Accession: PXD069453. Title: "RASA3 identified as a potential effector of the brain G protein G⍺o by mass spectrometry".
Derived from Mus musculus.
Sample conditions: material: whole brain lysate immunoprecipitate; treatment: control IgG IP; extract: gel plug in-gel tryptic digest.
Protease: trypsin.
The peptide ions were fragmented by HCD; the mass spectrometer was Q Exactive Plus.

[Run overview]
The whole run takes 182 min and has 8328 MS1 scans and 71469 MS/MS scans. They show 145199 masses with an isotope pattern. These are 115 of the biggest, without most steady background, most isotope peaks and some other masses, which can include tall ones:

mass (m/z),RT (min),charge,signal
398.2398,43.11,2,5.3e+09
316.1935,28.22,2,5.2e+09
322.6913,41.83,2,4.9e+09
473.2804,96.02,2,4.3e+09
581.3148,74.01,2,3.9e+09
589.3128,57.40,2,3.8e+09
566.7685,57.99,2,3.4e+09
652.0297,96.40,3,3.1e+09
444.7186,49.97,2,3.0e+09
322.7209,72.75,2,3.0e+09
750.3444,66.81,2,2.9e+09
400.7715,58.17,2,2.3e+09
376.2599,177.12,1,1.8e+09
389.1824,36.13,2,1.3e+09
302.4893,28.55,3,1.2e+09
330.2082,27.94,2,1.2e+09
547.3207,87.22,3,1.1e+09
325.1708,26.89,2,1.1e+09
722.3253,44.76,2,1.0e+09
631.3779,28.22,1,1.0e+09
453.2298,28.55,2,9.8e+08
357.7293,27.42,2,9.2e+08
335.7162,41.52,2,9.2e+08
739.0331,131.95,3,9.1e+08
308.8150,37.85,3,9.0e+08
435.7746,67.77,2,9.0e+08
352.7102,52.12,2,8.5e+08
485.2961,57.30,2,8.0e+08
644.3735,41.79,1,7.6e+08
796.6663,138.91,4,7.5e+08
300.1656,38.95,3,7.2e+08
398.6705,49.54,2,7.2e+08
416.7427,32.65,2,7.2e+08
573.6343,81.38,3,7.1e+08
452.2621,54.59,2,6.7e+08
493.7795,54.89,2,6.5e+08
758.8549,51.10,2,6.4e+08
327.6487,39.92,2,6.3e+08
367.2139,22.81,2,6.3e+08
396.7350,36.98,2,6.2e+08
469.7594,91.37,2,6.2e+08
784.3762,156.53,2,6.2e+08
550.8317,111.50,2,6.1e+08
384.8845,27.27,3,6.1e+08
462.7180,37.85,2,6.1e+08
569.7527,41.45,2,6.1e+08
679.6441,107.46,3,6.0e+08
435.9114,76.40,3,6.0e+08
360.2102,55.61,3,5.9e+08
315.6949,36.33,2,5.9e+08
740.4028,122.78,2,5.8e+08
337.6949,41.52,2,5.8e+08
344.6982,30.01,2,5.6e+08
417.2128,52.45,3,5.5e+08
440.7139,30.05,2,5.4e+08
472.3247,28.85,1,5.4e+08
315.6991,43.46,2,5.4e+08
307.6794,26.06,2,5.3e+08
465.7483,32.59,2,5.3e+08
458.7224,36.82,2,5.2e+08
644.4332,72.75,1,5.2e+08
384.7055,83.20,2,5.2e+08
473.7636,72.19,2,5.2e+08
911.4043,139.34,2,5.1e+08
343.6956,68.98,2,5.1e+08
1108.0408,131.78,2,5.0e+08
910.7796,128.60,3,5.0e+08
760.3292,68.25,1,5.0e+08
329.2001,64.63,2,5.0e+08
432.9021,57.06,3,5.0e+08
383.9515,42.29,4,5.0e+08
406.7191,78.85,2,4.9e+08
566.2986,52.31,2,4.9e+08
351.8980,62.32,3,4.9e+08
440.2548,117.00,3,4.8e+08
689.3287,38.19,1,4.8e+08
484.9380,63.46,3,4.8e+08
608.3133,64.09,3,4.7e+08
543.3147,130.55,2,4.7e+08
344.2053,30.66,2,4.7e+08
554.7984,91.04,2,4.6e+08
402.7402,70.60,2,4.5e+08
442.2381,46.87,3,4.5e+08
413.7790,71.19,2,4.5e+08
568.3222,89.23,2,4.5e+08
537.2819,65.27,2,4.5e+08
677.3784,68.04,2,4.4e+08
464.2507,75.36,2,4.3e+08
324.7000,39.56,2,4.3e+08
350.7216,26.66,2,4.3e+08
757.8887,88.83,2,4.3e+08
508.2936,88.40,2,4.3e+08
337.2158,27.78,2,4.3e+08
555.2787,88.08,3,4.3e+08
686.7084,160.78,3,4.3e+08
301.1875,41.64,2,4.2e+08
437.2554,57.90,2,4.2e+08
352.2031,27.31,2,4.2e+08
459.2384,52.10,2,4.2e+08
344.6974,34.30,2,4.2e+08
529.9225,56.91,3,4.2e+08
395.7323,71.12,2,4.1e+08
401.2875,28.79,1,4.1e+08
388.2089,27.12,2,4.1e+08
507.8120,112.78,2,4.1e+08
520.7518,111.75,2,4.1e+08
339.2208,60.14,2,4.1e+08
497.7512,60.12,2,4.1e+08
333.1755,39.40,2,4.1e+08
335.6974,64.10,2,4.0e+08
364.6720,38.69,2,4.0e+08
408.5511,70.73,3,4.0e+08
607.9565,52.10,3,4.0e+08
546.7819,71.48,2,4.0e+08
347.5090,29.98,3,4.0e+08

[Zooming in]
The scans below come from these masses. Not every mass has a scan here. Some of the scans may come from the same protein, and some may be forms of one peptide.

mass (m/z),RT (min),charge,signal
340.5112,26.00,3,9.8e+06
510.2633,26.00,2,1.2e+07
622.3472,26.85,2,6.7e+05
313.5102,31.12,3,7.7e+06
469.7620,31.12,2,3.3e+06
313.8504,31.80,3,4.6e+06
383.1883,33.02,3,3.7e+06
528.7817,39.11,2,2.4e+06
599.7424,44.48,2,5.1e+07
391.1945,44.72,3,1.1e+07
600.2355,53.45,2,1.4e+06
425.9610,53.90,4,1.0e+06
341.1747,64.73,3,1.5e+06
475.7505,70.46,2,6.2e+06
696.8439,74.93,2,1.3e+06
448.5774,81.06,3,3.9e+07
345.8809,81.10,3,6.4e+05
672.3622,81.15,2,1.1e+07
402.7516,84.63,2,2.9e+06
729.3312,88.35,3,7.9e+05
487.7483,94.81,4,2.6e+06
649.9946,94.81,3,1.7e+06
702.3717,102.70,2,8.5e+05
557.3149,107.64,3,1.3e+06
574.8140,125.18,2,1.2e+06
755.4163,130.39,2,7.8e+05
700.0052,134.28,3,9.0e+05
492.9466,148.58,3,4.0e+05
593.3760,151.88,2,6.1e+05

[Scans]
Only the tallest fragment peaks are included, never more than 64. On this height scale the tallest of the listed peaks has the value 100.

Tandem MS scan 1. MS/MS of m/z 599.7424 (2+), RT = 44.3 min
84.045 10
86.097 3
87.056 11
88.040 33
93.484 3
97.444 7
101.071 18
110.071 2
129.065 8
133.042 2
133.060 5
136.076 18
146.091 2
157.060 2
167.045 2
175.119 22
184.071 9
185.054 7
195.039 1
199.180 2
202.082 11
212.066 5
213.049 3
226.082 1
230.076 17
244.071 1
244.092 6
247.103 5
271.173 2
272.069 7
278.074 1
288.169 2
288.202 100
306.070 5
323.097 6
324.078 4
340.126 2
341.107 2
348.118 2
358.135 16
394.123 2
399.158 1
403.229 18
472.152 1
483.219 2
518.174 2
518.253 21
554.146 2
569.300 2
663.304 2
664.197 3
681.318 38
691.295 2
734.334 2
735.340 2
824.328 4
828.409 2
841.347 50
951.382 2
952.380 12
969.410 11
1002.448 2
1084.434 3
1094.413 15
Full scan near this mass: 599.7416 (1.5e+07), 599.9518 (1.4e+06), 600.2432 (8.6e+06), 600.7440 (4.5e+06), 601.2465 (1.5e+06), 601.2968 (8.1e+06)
Ions assigned:
immonium Q-NH3 84.045
immonium L/I 86.097
a(1) 87.056
immonium D 88.040
immonium Q 101.071
immonium C(cam) 133.042
immonium Y 136.076
y(1) 175.119
a(2) 202.082
b(2)-H2O 212.066
b(2)-NH3 213.049
b(2) 230.076
int. DQ 244.092
y(2)-NH3 271.173
y(2) 288.202
b(3)-H2O 340.126
b(3)-NH3 341.107
b(3) 358.135
int. YDD 394.123
y(3) 403.229
y(4) 518.253
y(5)-H2O 663.304
b(5)-NH3 664.197
y(5) 681.318
y(6)-NH3 824.328
y(6) 841.347
y(7)-NH3 952.380
y(7) 969.410
y(8) 1084.434
Best match: NDQC[Carbamidomethyl]YDDIR, probability 99%

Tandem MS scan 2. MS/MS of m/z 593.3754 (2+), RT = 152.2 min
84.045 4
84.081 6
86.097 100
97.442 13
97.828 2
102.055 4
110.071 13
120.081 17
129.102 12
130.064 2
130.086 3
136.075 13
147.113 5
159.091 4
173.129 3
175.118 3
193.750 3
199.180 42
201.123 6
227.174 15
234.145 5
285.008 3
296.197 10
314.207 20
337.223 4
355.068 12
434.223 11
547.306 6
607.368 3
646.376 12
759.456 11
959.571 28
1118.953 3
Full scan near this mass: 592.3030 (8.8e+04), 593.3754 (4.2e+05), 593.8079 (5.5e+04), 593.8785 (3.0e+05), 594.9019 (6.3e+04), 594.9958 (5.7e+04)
Ions assigned:
immonium E-H2O 84.045
immonium K-NH3 84.081
immonium L/I 86.097
immonium E 102.055
y(1)-H2O 129.102
y(1)-NH3 130.086
y(1) 147.113
int. LS-CO 173.129
a(2) 199.180
int. LS 201.123
b(2) 227.174
y(2) 234.145
b(3)-H2O 296.197
b(3) 314.207
y(4) 434.223
y(5) 547.306
y(6) 646.376
y(7) 759.456
y(9) 959.571
Best match: LLSLLVLAESK, probability 99%

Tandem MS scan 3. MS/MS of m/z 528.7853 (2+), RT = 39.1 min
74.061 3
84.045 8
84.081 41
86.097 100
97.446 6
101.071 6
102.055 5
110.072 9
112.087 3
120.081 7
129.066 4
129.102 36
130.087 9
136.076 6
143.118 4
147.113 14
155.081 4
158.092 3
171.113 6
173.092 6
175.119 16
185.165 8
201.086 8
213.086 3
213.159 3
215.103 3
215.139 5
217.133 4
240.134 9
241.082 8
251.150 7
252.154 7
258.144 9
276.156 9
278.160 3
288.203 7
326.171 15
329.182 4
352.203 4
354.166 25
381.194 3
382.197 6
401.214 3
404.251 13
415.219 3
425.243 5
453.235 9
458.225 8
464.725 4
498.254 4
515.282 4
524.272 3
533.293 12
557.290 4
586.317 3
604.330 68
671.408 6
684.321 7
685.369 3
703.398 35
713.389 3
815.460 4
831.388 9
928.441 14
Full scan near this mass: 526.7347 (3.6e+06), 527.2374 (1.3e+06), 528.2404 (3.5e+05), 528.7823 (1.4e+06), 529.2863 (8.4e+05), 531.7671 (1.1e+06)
Ions assigned:
a(1) 84.045
immonium K-NH3 84.081
immonium L/I 86.097
immonium Q 101.071
immonium E 102.055
y(1)-H2O 129.102
y(1)-NH3 130.087
int. VA-CO 143.118
y(1) 147.113
int. VA 171.113
int. AE-CO 173.092
int. IV-CO 185.165
int. AE 201.086
a(2) 213.086
int. IV 213.159
b(2) 241.082
y(2)-H2O 258.144
y(2) 276.156
a(3) 326.171
int. AEK 329.182
y(6)++ 352.203
b(3) 354.166
y(3) 404.251
a(4) 425.243
b(4) 453.235
int. AEKE 458.225
y(4)-H2O 515.282
b(5) 524.272
y(4) 533.293
y(5)-H2O 586.317
y(5) 604.330
y(6) 703.398
Best match: [Gln->pyro-Glu]-QEIVAEKEK, probability 90%

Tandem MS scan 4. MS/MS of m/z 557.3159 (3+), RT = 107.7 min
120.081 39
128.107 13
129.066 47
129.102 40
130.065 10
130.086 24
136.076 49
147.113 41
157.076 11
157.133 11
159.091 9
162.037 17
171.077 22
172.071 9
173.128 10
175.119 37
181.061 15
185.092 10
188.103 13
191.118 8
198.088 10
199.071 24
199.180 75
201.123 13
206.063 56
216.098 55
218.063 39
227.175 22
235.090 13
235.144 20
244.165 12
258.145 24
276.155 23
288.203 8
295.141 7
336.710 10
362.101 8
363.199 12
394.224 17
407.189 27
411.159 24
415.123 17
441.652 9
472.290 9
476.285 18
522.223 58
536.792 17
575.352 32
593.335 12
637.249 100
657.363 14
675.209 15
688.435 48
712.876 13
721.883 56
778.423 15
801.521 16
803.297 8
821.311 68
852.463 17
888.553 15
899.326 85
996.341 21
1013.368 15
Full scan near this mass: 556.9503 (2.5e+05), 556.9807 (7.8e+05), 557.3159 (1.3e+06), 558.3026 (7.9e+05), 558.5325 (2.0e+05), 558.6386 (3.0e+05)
Ions assigned:
y(1) 175.119
a(2) 199.180
b(2) 227.175
y(5)++ 336.710
y(6)++ 394.224
y(9)++ 536.792
y(10)++ 593.335
y(11)++ 657.363
y(12)-H2O++ 712.876
y(12)++ 721.883
y(13)++ 778.423
Best match: LIEQLGLDDRELVR isolated at M+1, probability 99%

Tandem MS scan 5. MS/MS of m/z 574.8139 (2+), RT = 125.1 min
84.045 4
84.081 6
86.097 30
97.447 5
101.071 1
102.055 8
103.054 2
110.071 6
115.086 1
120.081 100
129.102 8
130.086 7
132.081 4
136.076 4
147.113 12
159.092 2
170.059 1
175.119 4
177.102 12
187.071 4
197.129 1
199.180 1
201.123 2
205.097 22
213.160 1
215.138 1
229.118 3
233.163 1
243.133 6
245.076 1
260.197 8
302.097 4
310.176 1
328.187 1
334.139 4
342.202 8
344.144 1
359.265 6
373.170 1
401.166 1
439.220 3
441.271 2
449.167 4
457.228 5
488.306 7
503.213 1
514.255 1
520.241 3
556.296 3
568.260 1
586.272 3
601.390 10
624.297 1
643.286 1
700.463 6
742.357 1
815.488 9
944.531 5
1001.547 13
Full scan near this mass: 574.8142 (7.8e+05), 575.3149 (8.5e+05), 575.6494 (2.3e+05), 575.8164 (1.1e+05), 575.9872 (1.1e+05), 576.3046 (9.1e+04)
Ions assigned:
immonium E-H2O 84.045
immonium K-NH3 84.081
immonium L/I 86.097
immonium E 102.055
immonium F 120.081
y(1)-H2O 129.102
y(1)-NH3 130.086
y(1) 147.113
a(2) 177.102
int. GE 187.071
int. EV-CO 201.123
b(2) 205.097
int. VL 213.160
int. LE-CO 215.138
int. EV 229.118
int. LE 243.133
int. ED 245.076
y(2) 260.197
int. GED 302.097
int. DVL 328.187
b(3) 334.139
int. VLE 342.202
int. EDV 344.144
y(3) 359.265
int. GEDV 401.166
int. VLEV 441.271
b(4) 449.167
int. EDVL 457.228
y(4) 488.306
y(5) 601.390
y(6) 700.463
y(7) 815.488
y(8) 944.531
y(9) 1001.547
Best match: FGEDVLEVIK, probability 99%

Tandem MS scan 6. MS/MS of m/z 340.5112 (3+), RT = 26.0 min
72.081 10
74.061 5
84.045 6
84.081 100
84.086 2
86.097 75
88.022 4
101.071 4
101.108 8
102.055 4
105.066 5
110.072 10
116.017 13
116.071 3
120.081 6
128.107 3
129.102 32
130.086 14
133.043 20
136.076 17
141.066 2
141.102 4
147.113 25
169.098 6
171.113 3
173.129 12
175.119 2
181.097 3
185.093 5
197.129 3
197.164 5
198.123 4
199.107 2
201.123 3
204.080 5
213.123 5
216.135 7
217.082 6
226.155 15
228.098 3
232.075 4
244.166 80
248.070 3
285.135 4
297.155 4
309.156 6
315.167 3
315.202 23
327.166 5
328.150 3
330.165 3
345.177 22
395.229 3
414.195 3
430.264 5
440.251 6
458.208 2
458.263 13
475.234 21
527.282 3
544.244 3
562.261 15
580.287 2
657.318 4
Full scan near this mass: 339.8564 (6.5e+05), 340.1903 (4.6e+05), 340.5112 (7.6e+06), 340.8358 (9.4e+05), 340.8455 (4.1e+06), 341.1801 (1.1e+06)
Ions assigned:
y(1)++ 74.061
immonium E-H2O 84.045
immonium K-NH3 84.081
immonium L/I 86.097
a(1) 101.108
immonium E 102.055
y(1)-H2O 129.102
y(1)-NH3 130.086
immonium C(cam) 133.043
int. AP-CO 141.102
y(1) 147.113
int. AP 169.098
int. LS-CO 173.129
b(2)-H2O 198.123
b(2)-NH3 199.107
int. LS 201.123
int. C[Carbamidomethyl]A-CO 204.080
b(2) 216.135
int. SE 217.082
y(2)-H2O 226.155
int. C[Carbamidomethyl]A 232.075
y(2) 244.166
int. SC[Carbamidomethyl] 248.070
y(3) 315.202
b(3)-H2O 327.166
b(3)-NH3 328.150
int. SEL 330.165
b(3) 345.177
a(4) 430.264
b(4)-H2O 440.251
y(4)-NH3 458.208
b(4) 458.263
y(4) 475.234
b(5)-H2O 527.282
y(5) 562.261
Best match: KSELSC[Carbamidomethyl]APK, probability 99%

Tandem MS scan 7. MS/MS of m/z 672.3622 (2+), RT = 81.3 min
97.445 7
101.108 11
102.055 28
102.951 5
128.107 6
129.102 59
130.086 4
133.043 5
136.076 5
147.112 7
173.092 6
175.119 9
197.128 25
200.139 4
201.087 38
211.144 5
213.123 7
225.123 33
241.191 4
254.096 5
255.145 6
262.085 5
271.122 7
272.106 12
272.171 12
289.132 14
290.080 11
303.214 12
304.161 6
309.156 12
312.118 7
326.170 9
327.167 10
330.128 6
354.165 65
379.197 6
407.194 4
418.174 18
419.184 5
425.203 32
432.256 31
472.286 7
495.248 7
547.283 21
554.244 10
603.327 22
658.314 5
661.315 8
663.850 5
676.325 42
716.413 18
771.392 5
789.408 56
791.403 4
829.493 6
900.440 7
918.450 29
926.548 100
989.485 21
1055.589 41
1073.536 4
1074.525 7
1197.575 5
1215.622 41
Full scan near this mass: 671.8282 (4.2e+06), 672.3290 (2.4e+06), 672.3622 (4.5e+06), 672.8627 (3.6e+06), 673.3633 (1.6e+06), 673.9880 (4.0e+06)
Ions assigned:
a(1) 101.108
immonium E 102.055
immonium C(cam) 133.043
y(1) 175.119
y(2)-NH3 255.145
b(2)-H2O 271.122
b(2)-NH3 272.106
y(2) 272.171
b(2) 289.132
b(3) 418.174
y(4) 472.286
y(5) 603.327
parent-NH3++ 663.850
y(6) 716.413
y(7) 829.493
y(8) 926.548
y(9) 1055.589
y(10) 1215.622
Best match: KC[Carbamidomethyl]EPIIMTVPR, probability 99%

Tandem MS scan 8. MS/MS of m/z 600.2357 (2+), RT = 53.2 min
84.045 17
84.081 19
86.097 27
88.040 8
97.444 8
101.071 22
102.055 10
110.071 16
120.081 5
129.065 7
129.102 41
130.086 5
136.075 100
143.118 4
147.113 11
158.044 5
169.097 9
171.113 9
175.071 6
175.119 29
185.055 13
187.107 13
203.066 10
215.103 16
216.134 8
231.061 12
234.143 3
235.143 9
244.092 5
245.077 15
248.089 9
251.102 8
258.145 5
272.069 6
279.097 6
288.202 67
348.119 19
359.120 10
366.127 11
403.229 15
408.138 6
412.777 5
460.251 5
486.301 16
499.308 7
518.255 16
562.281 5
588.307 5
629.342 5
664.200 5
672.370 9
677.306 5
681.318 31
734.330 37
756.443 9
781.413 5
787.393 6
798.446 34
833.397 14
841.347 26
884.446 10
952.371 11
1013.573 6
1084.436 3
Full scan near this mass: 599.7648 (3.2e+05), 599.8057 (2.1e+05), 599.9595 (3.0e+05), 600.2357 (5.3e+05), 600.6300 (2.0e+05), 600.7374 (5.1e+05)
Compared with scan 1, the neutral mass is about 0.99 Da heavier. The peaks in common include that scan's y(1), y(2), y(3), y(4), y(5), y(6) and y(8). Shifted by that mass: that scan's b(2) to 231.061, b(3) to 359.120.
Ions assigned:
immonium Q-NH3 84.045
immonium L/I 86.097
a(1) 88.040
immonium Q 101.071
immonium Y 136.075
y(1) 175.119
a(2) 203.066
b(2) 231.061
int. DQ 244.092
int. YD-CO 251.102
int. YD 279.097
y(2) 288.202
b(3) 359.120
y(3) 403.229
y(4) 518.255
b(5)-H2O 664.200
y(5) 681.318
y(6) 841.347
y(8) 1084.436
Best match: N[Deamidated]DQC[Carbamidomethyl]YDDIR, probability 98%

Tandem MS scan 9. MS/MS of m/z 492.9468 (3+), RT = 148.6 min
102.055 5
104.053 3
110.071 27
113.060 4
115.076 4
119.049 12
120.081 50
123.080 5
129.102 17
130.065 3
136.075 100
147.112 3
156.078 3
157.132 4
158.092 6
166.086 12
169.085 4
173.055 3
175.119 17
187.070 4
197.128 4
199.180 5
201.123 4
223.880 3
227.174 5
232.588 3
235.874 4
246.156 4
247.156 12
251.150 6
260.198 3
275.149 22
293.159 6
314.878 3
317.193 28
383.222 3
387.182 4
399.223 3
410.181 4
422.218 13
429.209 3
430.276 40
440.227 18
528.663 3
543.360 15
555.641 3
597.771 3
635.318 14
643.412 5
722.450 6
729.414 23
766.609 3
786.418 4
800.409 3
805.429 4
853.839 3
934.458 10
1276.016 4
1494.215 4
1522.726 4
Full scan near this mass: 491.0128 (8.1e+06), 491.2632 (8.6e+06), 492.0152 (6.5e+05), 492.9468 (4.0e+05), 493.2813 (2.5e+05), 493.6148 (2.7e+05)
Ions assigned:
immonium E 102.055
immonium M 104.053
immonium F 120.081
y(1)-NH3 158.092
y(1) 175.119
y(2) 246.156
y(3) 317.193
y(4) 430.276
y(5) 543.360
b(5) 635.318
y(7) 729.414
b(7) 805.429
b(8) 934.458
Best match: KVEMFLGELLAAR, probability 99%

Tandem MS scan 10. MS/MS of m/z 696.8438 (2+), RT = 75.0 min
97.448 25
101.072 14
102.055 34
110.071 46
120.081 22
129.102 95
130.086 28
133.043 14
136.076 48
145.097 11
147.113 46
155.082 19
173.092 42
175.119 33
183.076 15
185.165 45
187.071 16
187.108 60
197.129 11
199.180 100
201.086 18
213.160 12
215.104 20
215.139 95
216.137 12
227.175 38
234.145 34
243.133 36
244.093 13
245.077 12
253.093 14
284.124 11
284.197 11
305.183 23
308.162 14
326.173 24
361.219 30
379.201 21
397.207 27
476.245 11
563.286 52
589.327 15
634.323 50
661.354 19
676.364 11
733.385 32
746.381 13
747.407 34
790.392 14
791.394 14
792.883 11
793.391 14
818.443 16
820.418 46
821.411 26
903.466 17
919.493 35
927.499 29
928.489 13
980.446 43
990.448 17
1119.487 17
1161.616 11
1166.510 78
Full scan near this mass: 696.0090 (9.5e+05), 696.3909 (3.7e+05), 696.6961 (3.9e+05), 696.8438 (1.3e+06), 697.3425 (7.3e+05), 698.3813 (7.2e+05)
Ions assigned:
immonium E 102.055
immonium C(cam) 133.043
y(1) 175.119
a(2) 199.180
b(2) 227.175
b(3) 284.197
y(3) 361.219
y(4) 476.245
y(5) 589.327
y(6) 676.364
y(7) 733.385
y(8) 820.418
y(9) 980.446
b(11) 1119.487
y(11) 1166.510
Best match: LLGEC[Carbamidomethyl]SGSIDSVR, probability 99%

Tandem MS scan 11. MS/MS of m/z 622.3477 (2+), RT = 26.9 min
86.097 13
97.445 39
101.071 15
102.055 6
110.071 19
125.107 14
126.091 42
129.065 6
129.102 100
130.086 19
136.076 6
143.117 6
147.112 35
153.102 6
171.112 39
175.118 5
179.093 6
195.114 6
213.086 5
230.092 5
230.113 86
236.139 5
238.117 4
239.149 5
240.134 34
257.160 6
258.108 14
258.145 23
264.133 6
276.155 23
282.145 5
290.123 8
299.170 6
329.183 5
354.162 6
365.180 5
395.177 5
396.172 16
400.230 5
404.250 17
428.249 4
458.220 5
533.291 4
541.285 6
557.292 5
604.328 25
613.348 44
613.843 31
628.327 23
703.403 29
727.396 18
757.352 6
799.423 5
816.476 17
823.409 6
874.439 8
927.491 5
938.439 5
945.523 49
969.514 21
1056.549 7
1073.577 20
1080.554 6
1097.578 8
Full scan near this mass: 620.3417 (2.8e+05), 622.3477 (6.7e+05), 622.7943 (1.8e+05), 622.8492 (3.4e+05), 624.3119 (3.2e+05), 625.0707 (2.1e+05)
Against scan 3, the neutral mass is about 187.12 Da heavier. Recurring here: that scan's y(1), y(2), y(3), y(4), y(5) and y(6).
Ions assigned:
immonium L/I 86.097
immonium Q 101.071
immonium E 102.055
y(1)-H2O 129.102
y(1)-NH3 130.086
a(1) 143.117
y(1) 147.112
b(1) 171.112
int. QE-CO 230.113
int. QE 258.108
y(2)-H2O 258.145
y(2) 276.155
b(2)-NH3 282.145
b(2) 299.170
int. AEK 329.183
y(7)-NH3++ 400.230
y(3) 404.250
int. VAEK 428.249
int. AEKE 458.220
y(4) 533.291
y(5) 604.328
y(6) 703.403
y(7) 816.476
b(7)-NH3 823.409
y(8) 945.523
y(9)-NH3 1056.549
y(9) 1073.577
b(9)-NH3 1080.554
b(9) 1097.578
Best match: [Acetyl]-KQEIVAEKEK, probability 90%

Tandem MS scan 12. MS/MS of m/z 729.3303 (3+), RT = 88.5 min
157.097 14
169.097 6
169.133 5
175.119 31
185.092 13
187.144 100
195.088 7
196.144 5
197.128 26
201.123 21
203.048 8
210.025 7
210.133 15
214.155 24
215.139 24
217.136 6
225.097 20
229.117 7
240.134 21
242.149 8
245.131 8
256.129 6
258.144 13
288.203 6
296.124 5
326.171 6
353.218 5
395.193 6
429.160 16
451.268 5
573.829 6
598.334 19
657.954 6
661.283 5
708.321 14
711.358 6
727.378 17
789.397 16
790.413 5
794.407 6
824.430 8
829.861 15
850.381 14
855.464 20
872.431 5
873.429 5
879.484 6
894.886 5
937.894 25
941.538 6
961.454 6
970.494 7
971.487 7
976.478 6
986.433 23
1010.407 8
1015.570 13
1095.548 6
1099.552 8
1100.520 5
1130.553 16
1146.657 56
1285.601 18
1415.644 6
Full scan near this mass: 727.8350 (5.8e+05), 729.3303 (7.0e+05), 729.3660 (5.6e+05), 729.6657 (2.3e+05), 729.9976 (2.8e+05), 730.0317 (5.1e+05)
Ions assigned:
int. PS-CO 157.097
y(1) 175.119
int. PS 185.092
a(2) 187.144
b(2)-H2O 197.128
b(2) 215.139
int. KE-H2O 240.134
int. KE 258.144
y(2) 288.203
int. PSED 429.160
y(3) 451.268
y(4) 598.334
y(16)+++ 657.954
y(5) 727.378
y(13)++ 829.861
y(6) 855.464
y(15)++ 937.894
y(7) 970.494
y(16)++ 986.433
y(8) 1099.552
y(10) 1285.601
Best match: TLPSEDEEGEEDKEFYLR, probability 99%

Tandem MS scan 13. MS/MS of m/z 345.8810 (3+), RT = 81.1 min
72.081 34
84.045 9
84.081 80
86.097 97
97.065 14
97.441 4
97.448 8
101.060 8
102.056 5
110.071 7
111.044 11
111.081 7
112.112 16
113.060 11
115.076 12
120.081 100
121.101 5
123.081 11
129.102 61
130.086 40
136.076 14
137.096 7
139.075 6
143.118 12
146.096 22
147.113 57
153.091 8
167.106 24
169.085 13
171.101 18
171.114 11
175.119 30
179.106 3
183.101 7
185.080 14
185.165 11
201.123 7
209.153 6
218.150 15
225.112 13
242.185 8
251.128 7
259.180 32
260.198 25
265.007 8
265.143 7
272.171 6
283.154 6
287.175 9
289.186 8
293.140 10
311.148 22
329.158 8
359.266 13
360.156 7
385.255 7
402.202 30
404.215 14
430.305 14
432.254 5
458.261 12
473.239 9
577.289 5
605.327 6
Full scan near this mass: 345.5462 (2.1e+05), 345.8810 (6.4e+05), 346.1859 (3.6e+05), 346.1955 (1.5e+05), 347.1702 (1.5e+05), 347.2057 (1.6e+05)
Ions assigned:
immonium V 72.081
immonium E-H2O 84.045
immonium K-NH3 84.081
immonium L/I 86.097
immonium E 102.056
immonium F 120.081
y(1)-H2O 129.102
y(1)-NH3 130.086
y(1) 147.113
b(2) 242.185
y(2) 260.198
y(5)++ 289.186
y(3) 359.266
y(4) 430.305
b(4) 458.261
b(5) 605.327
Best match: KLSEFAVLK isolated at M+1, probability 99%

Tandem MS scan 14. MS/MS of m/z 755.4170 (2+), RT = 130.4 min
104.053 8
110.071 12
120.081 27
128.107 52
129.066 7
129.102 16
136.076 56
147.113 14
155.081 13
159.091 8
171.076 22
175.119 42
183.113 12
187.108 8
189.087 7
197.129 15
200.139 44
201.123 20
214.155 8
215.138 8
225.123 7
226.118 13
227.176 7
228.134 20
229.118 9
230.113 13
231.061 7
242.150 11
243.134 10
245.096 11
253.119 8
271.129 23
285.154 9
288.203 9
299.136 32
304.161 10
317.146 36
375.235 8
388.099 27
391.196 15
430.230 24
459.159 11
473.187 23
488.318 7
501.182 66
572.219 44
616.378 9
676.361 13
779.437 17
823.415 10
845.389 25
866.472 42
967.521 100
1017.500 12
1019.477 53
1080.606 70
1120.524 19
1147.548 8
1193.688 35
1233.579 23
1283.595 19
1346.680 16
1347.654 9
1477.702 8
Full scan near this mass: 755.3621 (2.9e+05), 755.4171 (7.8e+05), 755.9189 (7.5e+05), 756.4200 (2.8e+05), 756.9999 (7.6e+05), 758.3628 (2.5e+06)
Ions assigned:
immonium Y 136.076
b(2)-H2O 171.076
y(1) 175.119
b(2) 189.087
y(2) 288.203
b(3)-H2O 299.136
b(3) 317.146
b(4) 430.230
y(4) 488.318
y(5) 616.378
y(6) 779.437
y(7) 866.472
y(8) 967.521
y(9) 1080.606
y(10) 1193.688
Best match: STQLLTSYQSLLR, probability 99%

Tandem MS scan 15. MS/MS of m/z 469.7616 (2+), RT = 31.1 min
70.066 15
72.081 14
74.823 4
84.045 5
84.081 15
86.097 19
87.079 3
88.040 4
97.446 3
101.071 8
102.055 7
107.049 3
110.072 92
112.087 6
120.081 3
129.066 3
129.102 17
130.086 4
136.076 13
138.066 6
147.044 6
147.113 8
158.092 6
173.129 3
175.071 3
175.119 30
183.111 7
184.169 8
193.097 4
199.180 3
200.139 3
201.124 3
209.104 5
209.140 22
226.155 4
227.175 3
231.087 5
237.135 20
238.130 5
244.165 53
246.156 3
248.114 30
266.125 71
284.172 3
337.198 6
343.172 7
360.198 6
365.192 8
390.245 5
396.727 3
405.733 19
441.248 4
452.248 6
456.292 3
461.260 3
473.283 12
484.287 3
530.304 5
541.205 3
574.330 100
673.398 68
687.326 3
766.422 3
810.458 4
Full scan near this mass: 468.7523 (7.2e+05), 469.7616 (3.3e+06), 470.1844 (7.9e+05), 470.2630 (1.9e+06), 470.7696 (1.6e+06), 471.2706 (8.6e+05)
Ions assigned:
immonium V 72.081
immonium L/I 86.097
a(2) 101.071
immonium H 110.072
immonium R-NH3 112.087
b(2) 129.066
y(1)-NH3 158.092
int. VT-CO 173.129
y(1) 175.119
int. VT-H2O 183.111
int. VT 201.124
int. AH 209.104
int. HV-CO 209.140
int. HV 237.135
a(3) 238.130
y(2) 246.156
b(3)-H2O 248.114
b(3) 266.125
a(4) 337.198
y(3)-NH3 343.172
y(3) 360.198
b(4) 365.192
y(7)-H2O++ 396.727
y(7)++ 405.733
y(8)++ 441.248
y(4) 473.283
y(5) 574.330
y(6) 673.398
y(7) 810.458
Best match: GAHVTINAR, probability 99%

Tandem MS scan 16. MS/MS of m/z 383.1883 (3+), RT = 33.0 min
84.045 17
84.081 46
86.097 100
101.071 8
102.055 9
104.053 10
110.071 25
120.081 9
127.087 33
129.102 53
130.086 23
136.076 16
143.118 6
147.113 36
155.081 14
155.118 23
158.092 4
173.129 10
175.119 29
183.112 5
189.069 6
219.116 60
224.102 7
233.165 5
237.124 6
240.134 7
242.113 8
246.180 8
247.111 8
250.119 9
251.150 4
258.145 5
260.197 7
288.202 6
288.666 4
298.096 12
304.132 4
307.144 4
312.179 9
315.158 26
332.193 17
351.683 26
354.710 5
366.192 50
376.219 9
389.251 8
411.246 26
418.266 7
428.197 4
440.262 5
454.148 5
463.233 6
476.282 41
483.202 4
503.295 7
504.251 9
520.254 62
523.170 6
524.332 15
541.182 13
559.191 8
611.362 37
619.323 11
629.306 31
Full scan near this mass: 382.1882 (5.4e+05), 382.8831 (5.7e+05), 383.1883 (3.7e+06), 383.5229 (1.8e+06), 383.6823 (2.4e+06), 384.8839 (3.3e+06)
Ions assigned:
immonium L/I 86.097
immonium H 110.071
y(1)-NH3 158.092
y(1) 175.119
y(2) 288.202
b(2) 298.096
y(3) 389.251
b(4)-H2O 454.148
y(4) 476.282
b(5)-H2O 541.182
b(5) 559.191
Best match: HC[Carbamidomethyl]SSSISTIR, probability 99%

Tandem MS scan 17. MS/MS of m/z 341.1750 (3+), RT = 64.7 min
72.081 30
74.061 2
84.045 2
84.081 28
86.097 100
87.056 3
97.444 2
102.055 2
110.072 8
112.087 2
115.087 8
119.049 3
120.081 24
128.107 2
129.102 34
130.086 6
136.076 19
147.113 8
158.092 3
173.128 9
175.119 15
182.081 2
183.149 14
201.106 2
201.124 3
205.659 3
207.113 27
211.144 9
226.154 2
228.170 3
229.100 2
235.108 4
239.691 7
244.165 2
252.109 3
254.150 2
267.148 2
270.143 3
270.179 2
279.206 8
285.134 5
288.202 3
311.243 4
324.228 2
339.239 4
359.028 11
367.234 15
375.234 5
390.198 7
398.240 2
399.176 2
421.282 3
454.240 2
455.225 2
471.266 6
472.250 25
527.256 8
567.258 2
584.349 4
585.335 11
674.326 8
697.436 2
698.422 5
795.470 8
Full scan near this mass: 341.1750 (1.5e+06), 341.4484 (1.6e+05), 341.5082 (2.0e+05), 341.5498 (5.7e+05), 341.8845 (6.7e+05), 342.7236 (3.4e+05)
Ions assigned:
y(1)++ 74.061
immonium E-H2O 84.045
immonium K-NH3 84.081
immonium L/I 86.097
immonium N 87.056
immonium E 102.055
immonium H 110.072
immonium F 120.081
y(1)-H2O 129.102
y(1)-NH3 130.086
y(1) 147.113
a(2) 173.128
b(2) 201.124
y(3) 390.198
int. FHN 399.176
y(4) 527.256
y(5) 674.326
Best match: ISFFHNEK, probability 99%

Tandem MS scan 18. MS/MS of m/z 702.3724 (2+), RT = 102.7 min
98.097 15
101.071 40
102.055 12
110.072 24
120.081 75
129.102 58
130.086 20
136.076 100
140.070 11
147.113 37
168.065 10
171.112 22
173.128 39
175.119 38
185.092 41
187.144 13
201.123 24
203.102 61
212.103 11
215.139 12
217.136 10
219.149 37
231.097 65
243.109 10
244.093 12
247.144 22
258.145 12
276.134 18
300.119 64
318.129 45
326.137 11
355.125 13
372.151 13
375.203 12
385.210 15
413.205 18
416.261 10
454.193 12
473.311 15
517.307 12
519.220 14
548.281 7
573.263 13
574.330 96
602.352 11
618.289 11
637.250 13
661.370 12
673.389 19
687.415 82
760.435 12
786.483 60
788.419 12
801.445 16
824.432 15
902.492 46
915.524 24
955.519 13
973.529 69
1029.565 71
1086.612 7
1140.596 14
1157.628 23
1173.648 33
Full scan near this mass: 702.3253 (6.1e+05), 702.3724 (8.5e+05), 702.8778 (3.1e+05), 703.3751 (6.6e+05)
Ions assigned:
immonium Q 101.071
immonium E 102.055
y(1)-H2O 129.102
y(1)-NH3 130.086
y(1) 147.113
a(2) 203.102
b(2) 231.097
b(3)-H2O 300.119
b(3) 318.129
b(4)-H2O 413.205
y(4) 473.311
y(5) 602.352
y(6) 673.389
y(7) 801.445
y(8) 902.492
y(9)-H2O 955.519
y(9) 973.529
y(10) 1086.612
y(11) 1173.648
Best match: TESIATQAENLVK, probability 99%

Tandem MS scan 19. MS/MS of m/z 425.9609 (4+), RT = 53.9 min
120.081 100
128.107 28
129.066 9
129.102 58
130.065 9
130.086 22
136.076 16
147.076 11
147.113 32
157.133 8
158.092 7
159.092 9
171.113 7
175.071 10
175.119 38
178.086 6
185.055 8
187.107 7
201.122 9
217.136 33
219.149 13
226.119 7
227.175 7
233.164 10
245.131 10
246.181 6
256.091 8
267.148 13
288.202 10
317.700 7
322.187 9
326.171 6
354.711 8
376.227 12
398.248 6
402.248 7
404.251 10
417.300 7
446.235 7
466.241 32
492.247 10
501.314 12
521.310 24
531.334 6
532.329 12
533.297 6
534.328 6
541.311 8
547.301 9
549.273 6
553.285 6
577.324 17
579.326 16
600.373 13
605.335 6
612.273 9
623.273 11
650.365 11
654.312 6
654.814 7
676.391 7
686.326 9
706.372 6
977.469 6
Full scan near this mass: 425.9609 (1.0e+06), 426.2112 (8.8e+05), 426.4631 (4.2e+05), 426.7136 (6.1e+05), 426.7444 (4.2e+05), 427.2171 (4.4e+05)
Ions assigned:
immonium F 120.081
y(1)-H2O 129.102
y(1)-NH3 130.086
y(1) 147.113
a(2) 219.149
y(4) 549.273
y(9)++ 553.285
y(11)++ 654.312
y(11)++ isotope 654.814
y(5) 686.326
y(8) 977.469
Best match: VFFSDKGPHHLC[Carbamidomethyl]EK, probability 90%

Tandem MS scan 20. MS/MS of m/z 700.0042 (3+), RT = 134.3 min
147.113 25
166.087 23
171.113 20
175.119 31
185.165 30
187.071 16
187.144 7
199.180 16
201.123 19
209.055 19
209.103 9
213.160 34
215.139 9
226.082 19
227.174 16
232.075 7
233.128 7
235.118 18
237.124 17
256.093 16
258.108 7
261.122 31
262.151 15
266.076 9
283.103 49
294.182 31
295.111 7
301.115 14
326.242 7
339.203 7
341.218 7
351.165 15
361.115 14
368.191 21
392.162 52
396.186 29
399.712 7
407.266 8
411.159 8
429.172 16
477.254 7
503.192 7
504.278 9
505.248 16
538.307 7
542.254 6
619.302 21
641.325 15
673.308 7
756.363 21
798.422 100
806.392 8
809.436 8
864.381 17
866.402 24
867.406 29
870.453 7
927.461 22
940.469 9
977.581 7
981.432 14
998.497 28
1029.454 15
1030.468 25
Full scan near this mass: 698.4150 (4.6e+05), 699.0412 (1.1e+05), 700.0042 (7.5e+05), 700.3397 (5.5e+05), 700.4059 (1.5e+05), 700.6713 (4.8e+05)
Ions assigned:
y(1) 147.113
a(2) 185.165
b(2) 213.160
y(2) 294.182
int. QGD 301.115
b(3) 341.218
int. EC[Carbamidomethyl]A 361.115
int. PYM 392.162
y(6)++ 399.712
y(3) 407.266
int. QQGD 429.172
int. PYMI 505.248
y(4) 538.307
b(6) 641.325
y(6) 798.422
y(7) 927.461
b(9) 940.469
y(8) 998.497
Best match: VLQQGDIGEC[Carbamidomethyl]AEPYMIFK, probability 99%

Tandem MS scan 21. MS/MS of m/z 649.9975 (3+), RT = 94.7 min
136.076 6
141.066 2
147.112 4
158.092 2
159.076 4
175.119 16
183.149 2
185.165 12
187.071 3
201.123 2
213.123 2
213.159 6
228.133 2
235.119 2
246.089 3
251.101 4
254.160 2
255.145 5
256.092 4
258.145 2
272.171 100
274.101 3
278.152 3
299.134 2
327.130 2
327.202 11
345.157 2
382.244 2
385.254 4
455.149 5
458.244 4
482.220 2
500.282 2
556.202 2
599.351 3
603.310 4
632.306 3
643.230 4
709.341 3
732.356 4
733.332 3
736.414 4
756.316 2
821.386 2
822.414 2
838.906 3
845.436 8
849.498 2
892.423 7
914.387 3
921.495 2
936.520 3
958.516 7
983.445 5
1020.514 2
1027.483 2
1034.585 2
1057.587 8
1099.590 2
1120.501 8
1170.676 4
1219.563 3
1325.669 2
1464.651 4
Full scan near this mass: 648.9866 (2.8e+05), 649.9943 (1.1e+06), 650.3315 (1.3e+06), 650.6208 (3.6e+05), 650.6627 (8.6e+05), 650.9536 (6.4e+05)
Ions assigned:
y(1)-NH3 158.092
y(1) 175.119
a(2) 185.165
int. LS 201.123
b(2) 213.159
int. IN 228.133
int. NM 246.089
y(2)-H2O 254.160
y(2)-NH3 255.145
y(2) 272.171
b(3) 327.202
int. NMV 345.157
int. HDSD 455.149
b(4) 458.244
int. NMVH 482.220
b(15)++ 838.906
y(8) 914.387
b(8) 921.495
y(9) 1027.483
b(9) 1034.585
Best match: VINMVHNLLSTHDSDPR, probability 90%

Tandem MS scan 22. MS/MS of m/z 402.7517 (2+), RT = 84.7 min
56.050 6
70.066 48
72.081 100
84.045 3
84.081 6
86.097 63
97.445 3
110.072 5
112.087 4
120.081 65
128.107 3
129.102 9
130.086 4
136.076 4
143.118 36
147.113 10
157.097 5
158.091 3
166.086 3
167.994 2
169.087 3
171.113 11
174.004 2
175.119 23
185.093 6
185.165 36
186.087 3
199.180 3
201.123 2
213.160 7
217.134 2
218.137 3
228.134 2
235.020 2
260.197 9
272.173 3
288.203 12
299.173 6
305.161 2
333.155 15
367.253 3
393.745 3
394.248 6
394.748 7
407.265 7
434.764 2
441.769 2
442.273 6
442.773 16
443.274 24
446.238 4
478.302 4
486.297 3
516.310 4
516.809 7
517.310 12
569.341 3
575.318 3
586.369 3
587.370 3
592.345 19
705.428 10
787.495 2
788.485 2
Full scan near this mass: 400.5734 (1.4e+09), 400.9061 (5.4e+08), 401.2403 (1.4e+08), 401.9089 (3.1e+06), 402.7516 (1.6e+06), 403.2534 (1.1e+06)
Ions assigned:
immonium V 72.081
immonium K-NH3 84.081
immonium L/I 86.097
immonium F 120.081
y(1)-H2O 129.102
y(1)-NH3 130.086
y(1) 147.113
int. NA-CO 158.091
a(2) 185.165
int. NA 186.087
b(2) 213.160
int. LN 228.134
y(2) 260.197
int. LNA 299.173
int. NAF 333.155
parent-H2O++ 393.745
y(3) 407.265
int. LNAF 446.238
y(4) 478.302
y(5)-NH3 575.318
y(5) 592.345
y(6) 705.428
Best match: VLNAFLK, probability 99%

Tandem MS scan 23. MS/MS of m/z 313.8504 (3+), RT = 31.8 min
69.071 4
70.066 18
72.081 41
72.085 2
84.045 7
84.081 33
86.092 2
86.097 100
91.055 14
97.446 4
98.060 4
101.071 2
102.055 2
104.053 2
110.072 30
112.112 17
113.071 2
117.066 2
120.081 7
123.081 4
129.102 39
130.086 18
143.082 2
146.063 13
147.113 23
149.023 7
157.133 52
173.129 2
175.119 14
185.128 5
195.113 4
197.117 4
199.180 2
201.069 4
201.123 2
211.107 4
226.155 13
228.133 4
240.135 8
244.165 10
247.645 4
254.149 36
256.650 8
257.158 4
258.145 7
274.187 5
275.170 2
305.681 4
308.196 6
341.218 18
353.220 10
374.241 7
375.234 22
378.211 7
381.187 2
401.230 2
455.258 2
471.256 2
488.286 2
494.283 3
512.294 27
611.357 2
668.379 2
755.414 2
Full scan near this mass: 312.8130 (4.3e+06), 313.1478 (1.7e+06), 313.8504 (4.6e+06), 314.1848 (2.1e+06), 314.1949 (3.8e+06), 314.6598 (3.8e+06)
Ions assigned:
immonium V 72.081
immonium L/I 86.097
immonium H 110.072
a(2) 157.133
int. IS-CO 173.129
y(1) 175.119
b(2) 185.128
int. IS 201.123
int. ISG-H2O 240.135
a(3) 244.165
y(4)-H2O++ 247.645
b(3)-H2O 254.149
y(4)++ 256.650
y(2)-NH3 257.158
int. ISG 258.145
y(2) 274.187
y(3) 375.234
y(7)++ 378.211
int. SGVH 381.187
y(4)-H2O 494.283
y(4) 512.294
y(5) 611.357
y(6) 668.379
y(7) 755.414
Best match: AISGVHTVR, probability 99%

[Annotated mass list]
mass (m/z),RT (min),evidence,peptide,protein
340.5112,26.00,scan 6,KSELSC[Carbamidomethyl]APK,Coro1c
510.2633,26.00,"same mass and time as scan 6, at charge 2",KSELSC[Carbamidomethyl]APK,Coro1c
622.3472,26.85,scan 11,[Acetyl]-KQEIVAEKEK,Coro1c
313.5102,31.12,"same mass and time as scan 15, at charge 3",GAHVTINAR,Dbnl
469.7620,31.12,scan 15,GAHVTINAR,Dbnl
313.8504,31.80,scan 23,AISGVHTVR,Eif2s3x (or a close relative)
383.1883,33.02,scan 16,HC[Carbamidomethyl]SSSISTIR,Dock7
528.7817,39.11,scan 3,[Gln->pyro-Glu]-QEIVAEKEK,Coro1c
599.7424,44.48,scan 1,NDQC[Carbamidomethyl]YDDIR,Coro1c
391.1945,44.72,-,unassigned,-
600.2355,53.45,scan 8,N[Deamidated]DQC[Carbamidomethyl]YDDIR,Coro1c
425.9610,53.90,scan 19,VFFSDKGPHHLC[Carbamidomethyl]EK,Syne1
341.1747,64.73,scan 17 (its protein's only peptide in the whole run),ISFFHNEK,Fcgr2 (or a close relative) (rests on one peptide)
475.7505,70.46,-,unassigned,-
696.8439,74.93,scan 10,LLGEC[Carbamidomethyl]SGSIDSVR,Syne1
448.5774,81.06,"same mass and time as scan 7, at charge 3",KC[Carbamidomethyl]EPIIMTVPR,Coro1c (or a close relative)
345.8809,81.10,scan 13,KLSEFAVLK isolated at M+1,Syne1
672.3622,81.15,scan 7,KC[Carbamidomethyl]EPIIMTVPR,Coro1c (or a close relative)
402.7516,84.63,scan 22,VLNAFLK,Syne1
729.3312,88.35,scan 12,TLPSEDEEGEEDKEFYLR,Syne1
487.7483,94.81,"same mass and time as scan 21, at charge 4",VINMVHNLLSTHDSDPR,Dock7
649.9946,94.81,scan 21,VINMVHNLLSTHDSDPR,Dock7
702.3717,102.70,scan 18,TESIATQAENLVK,Syne1
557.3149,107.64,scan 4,LIEQLGLDDRELVR isolated at M+1,Syne1
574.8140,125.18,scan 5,FGEDVLEVIK,Dock7
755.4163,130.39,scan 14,STQLLTSYQSLLR,Syne1
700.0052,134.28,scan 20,VLQQGDIGEC[Carbamidomethyl]AEPYMIFK,Dock7
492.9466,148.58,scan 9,KVEMFLGELLAAR,Syne1
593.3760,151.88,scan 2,LLSLLVLAESK,Syne1

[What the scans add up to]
- Scans 1, 3, 6, 7, 8 and 11: 5 peptides of Coronin-1C (Coro1c, Q9WUM4). These scans cover residues 20-28, 205-214, 342-352 and 419-427 of its 474 residues. 1 of the peptides could also come from a close relative.
- Scans 2, 4, 9, 10, 12, 13, 14, 18, 19 and 22: 10 peptides of Nesprin-1 (Syne1, Q6ZWR6). These scans cover residues 512-522, 974-980, 1063-1076, 1387-1399, 2557-2569, 2596-2608, 4300-4313, 5121-5129, 8305-8322 and 8379-8391 of its 8799 residues.
- Scans 5, 16, 20 and 21: 4 peptides of Dedicator of cytokinesis protein 7 (Dock7, Q8R1A4). These scans cover residues 349-366, 1211-1227, 1550-1559 and 1875-1884 of its 2130 residues.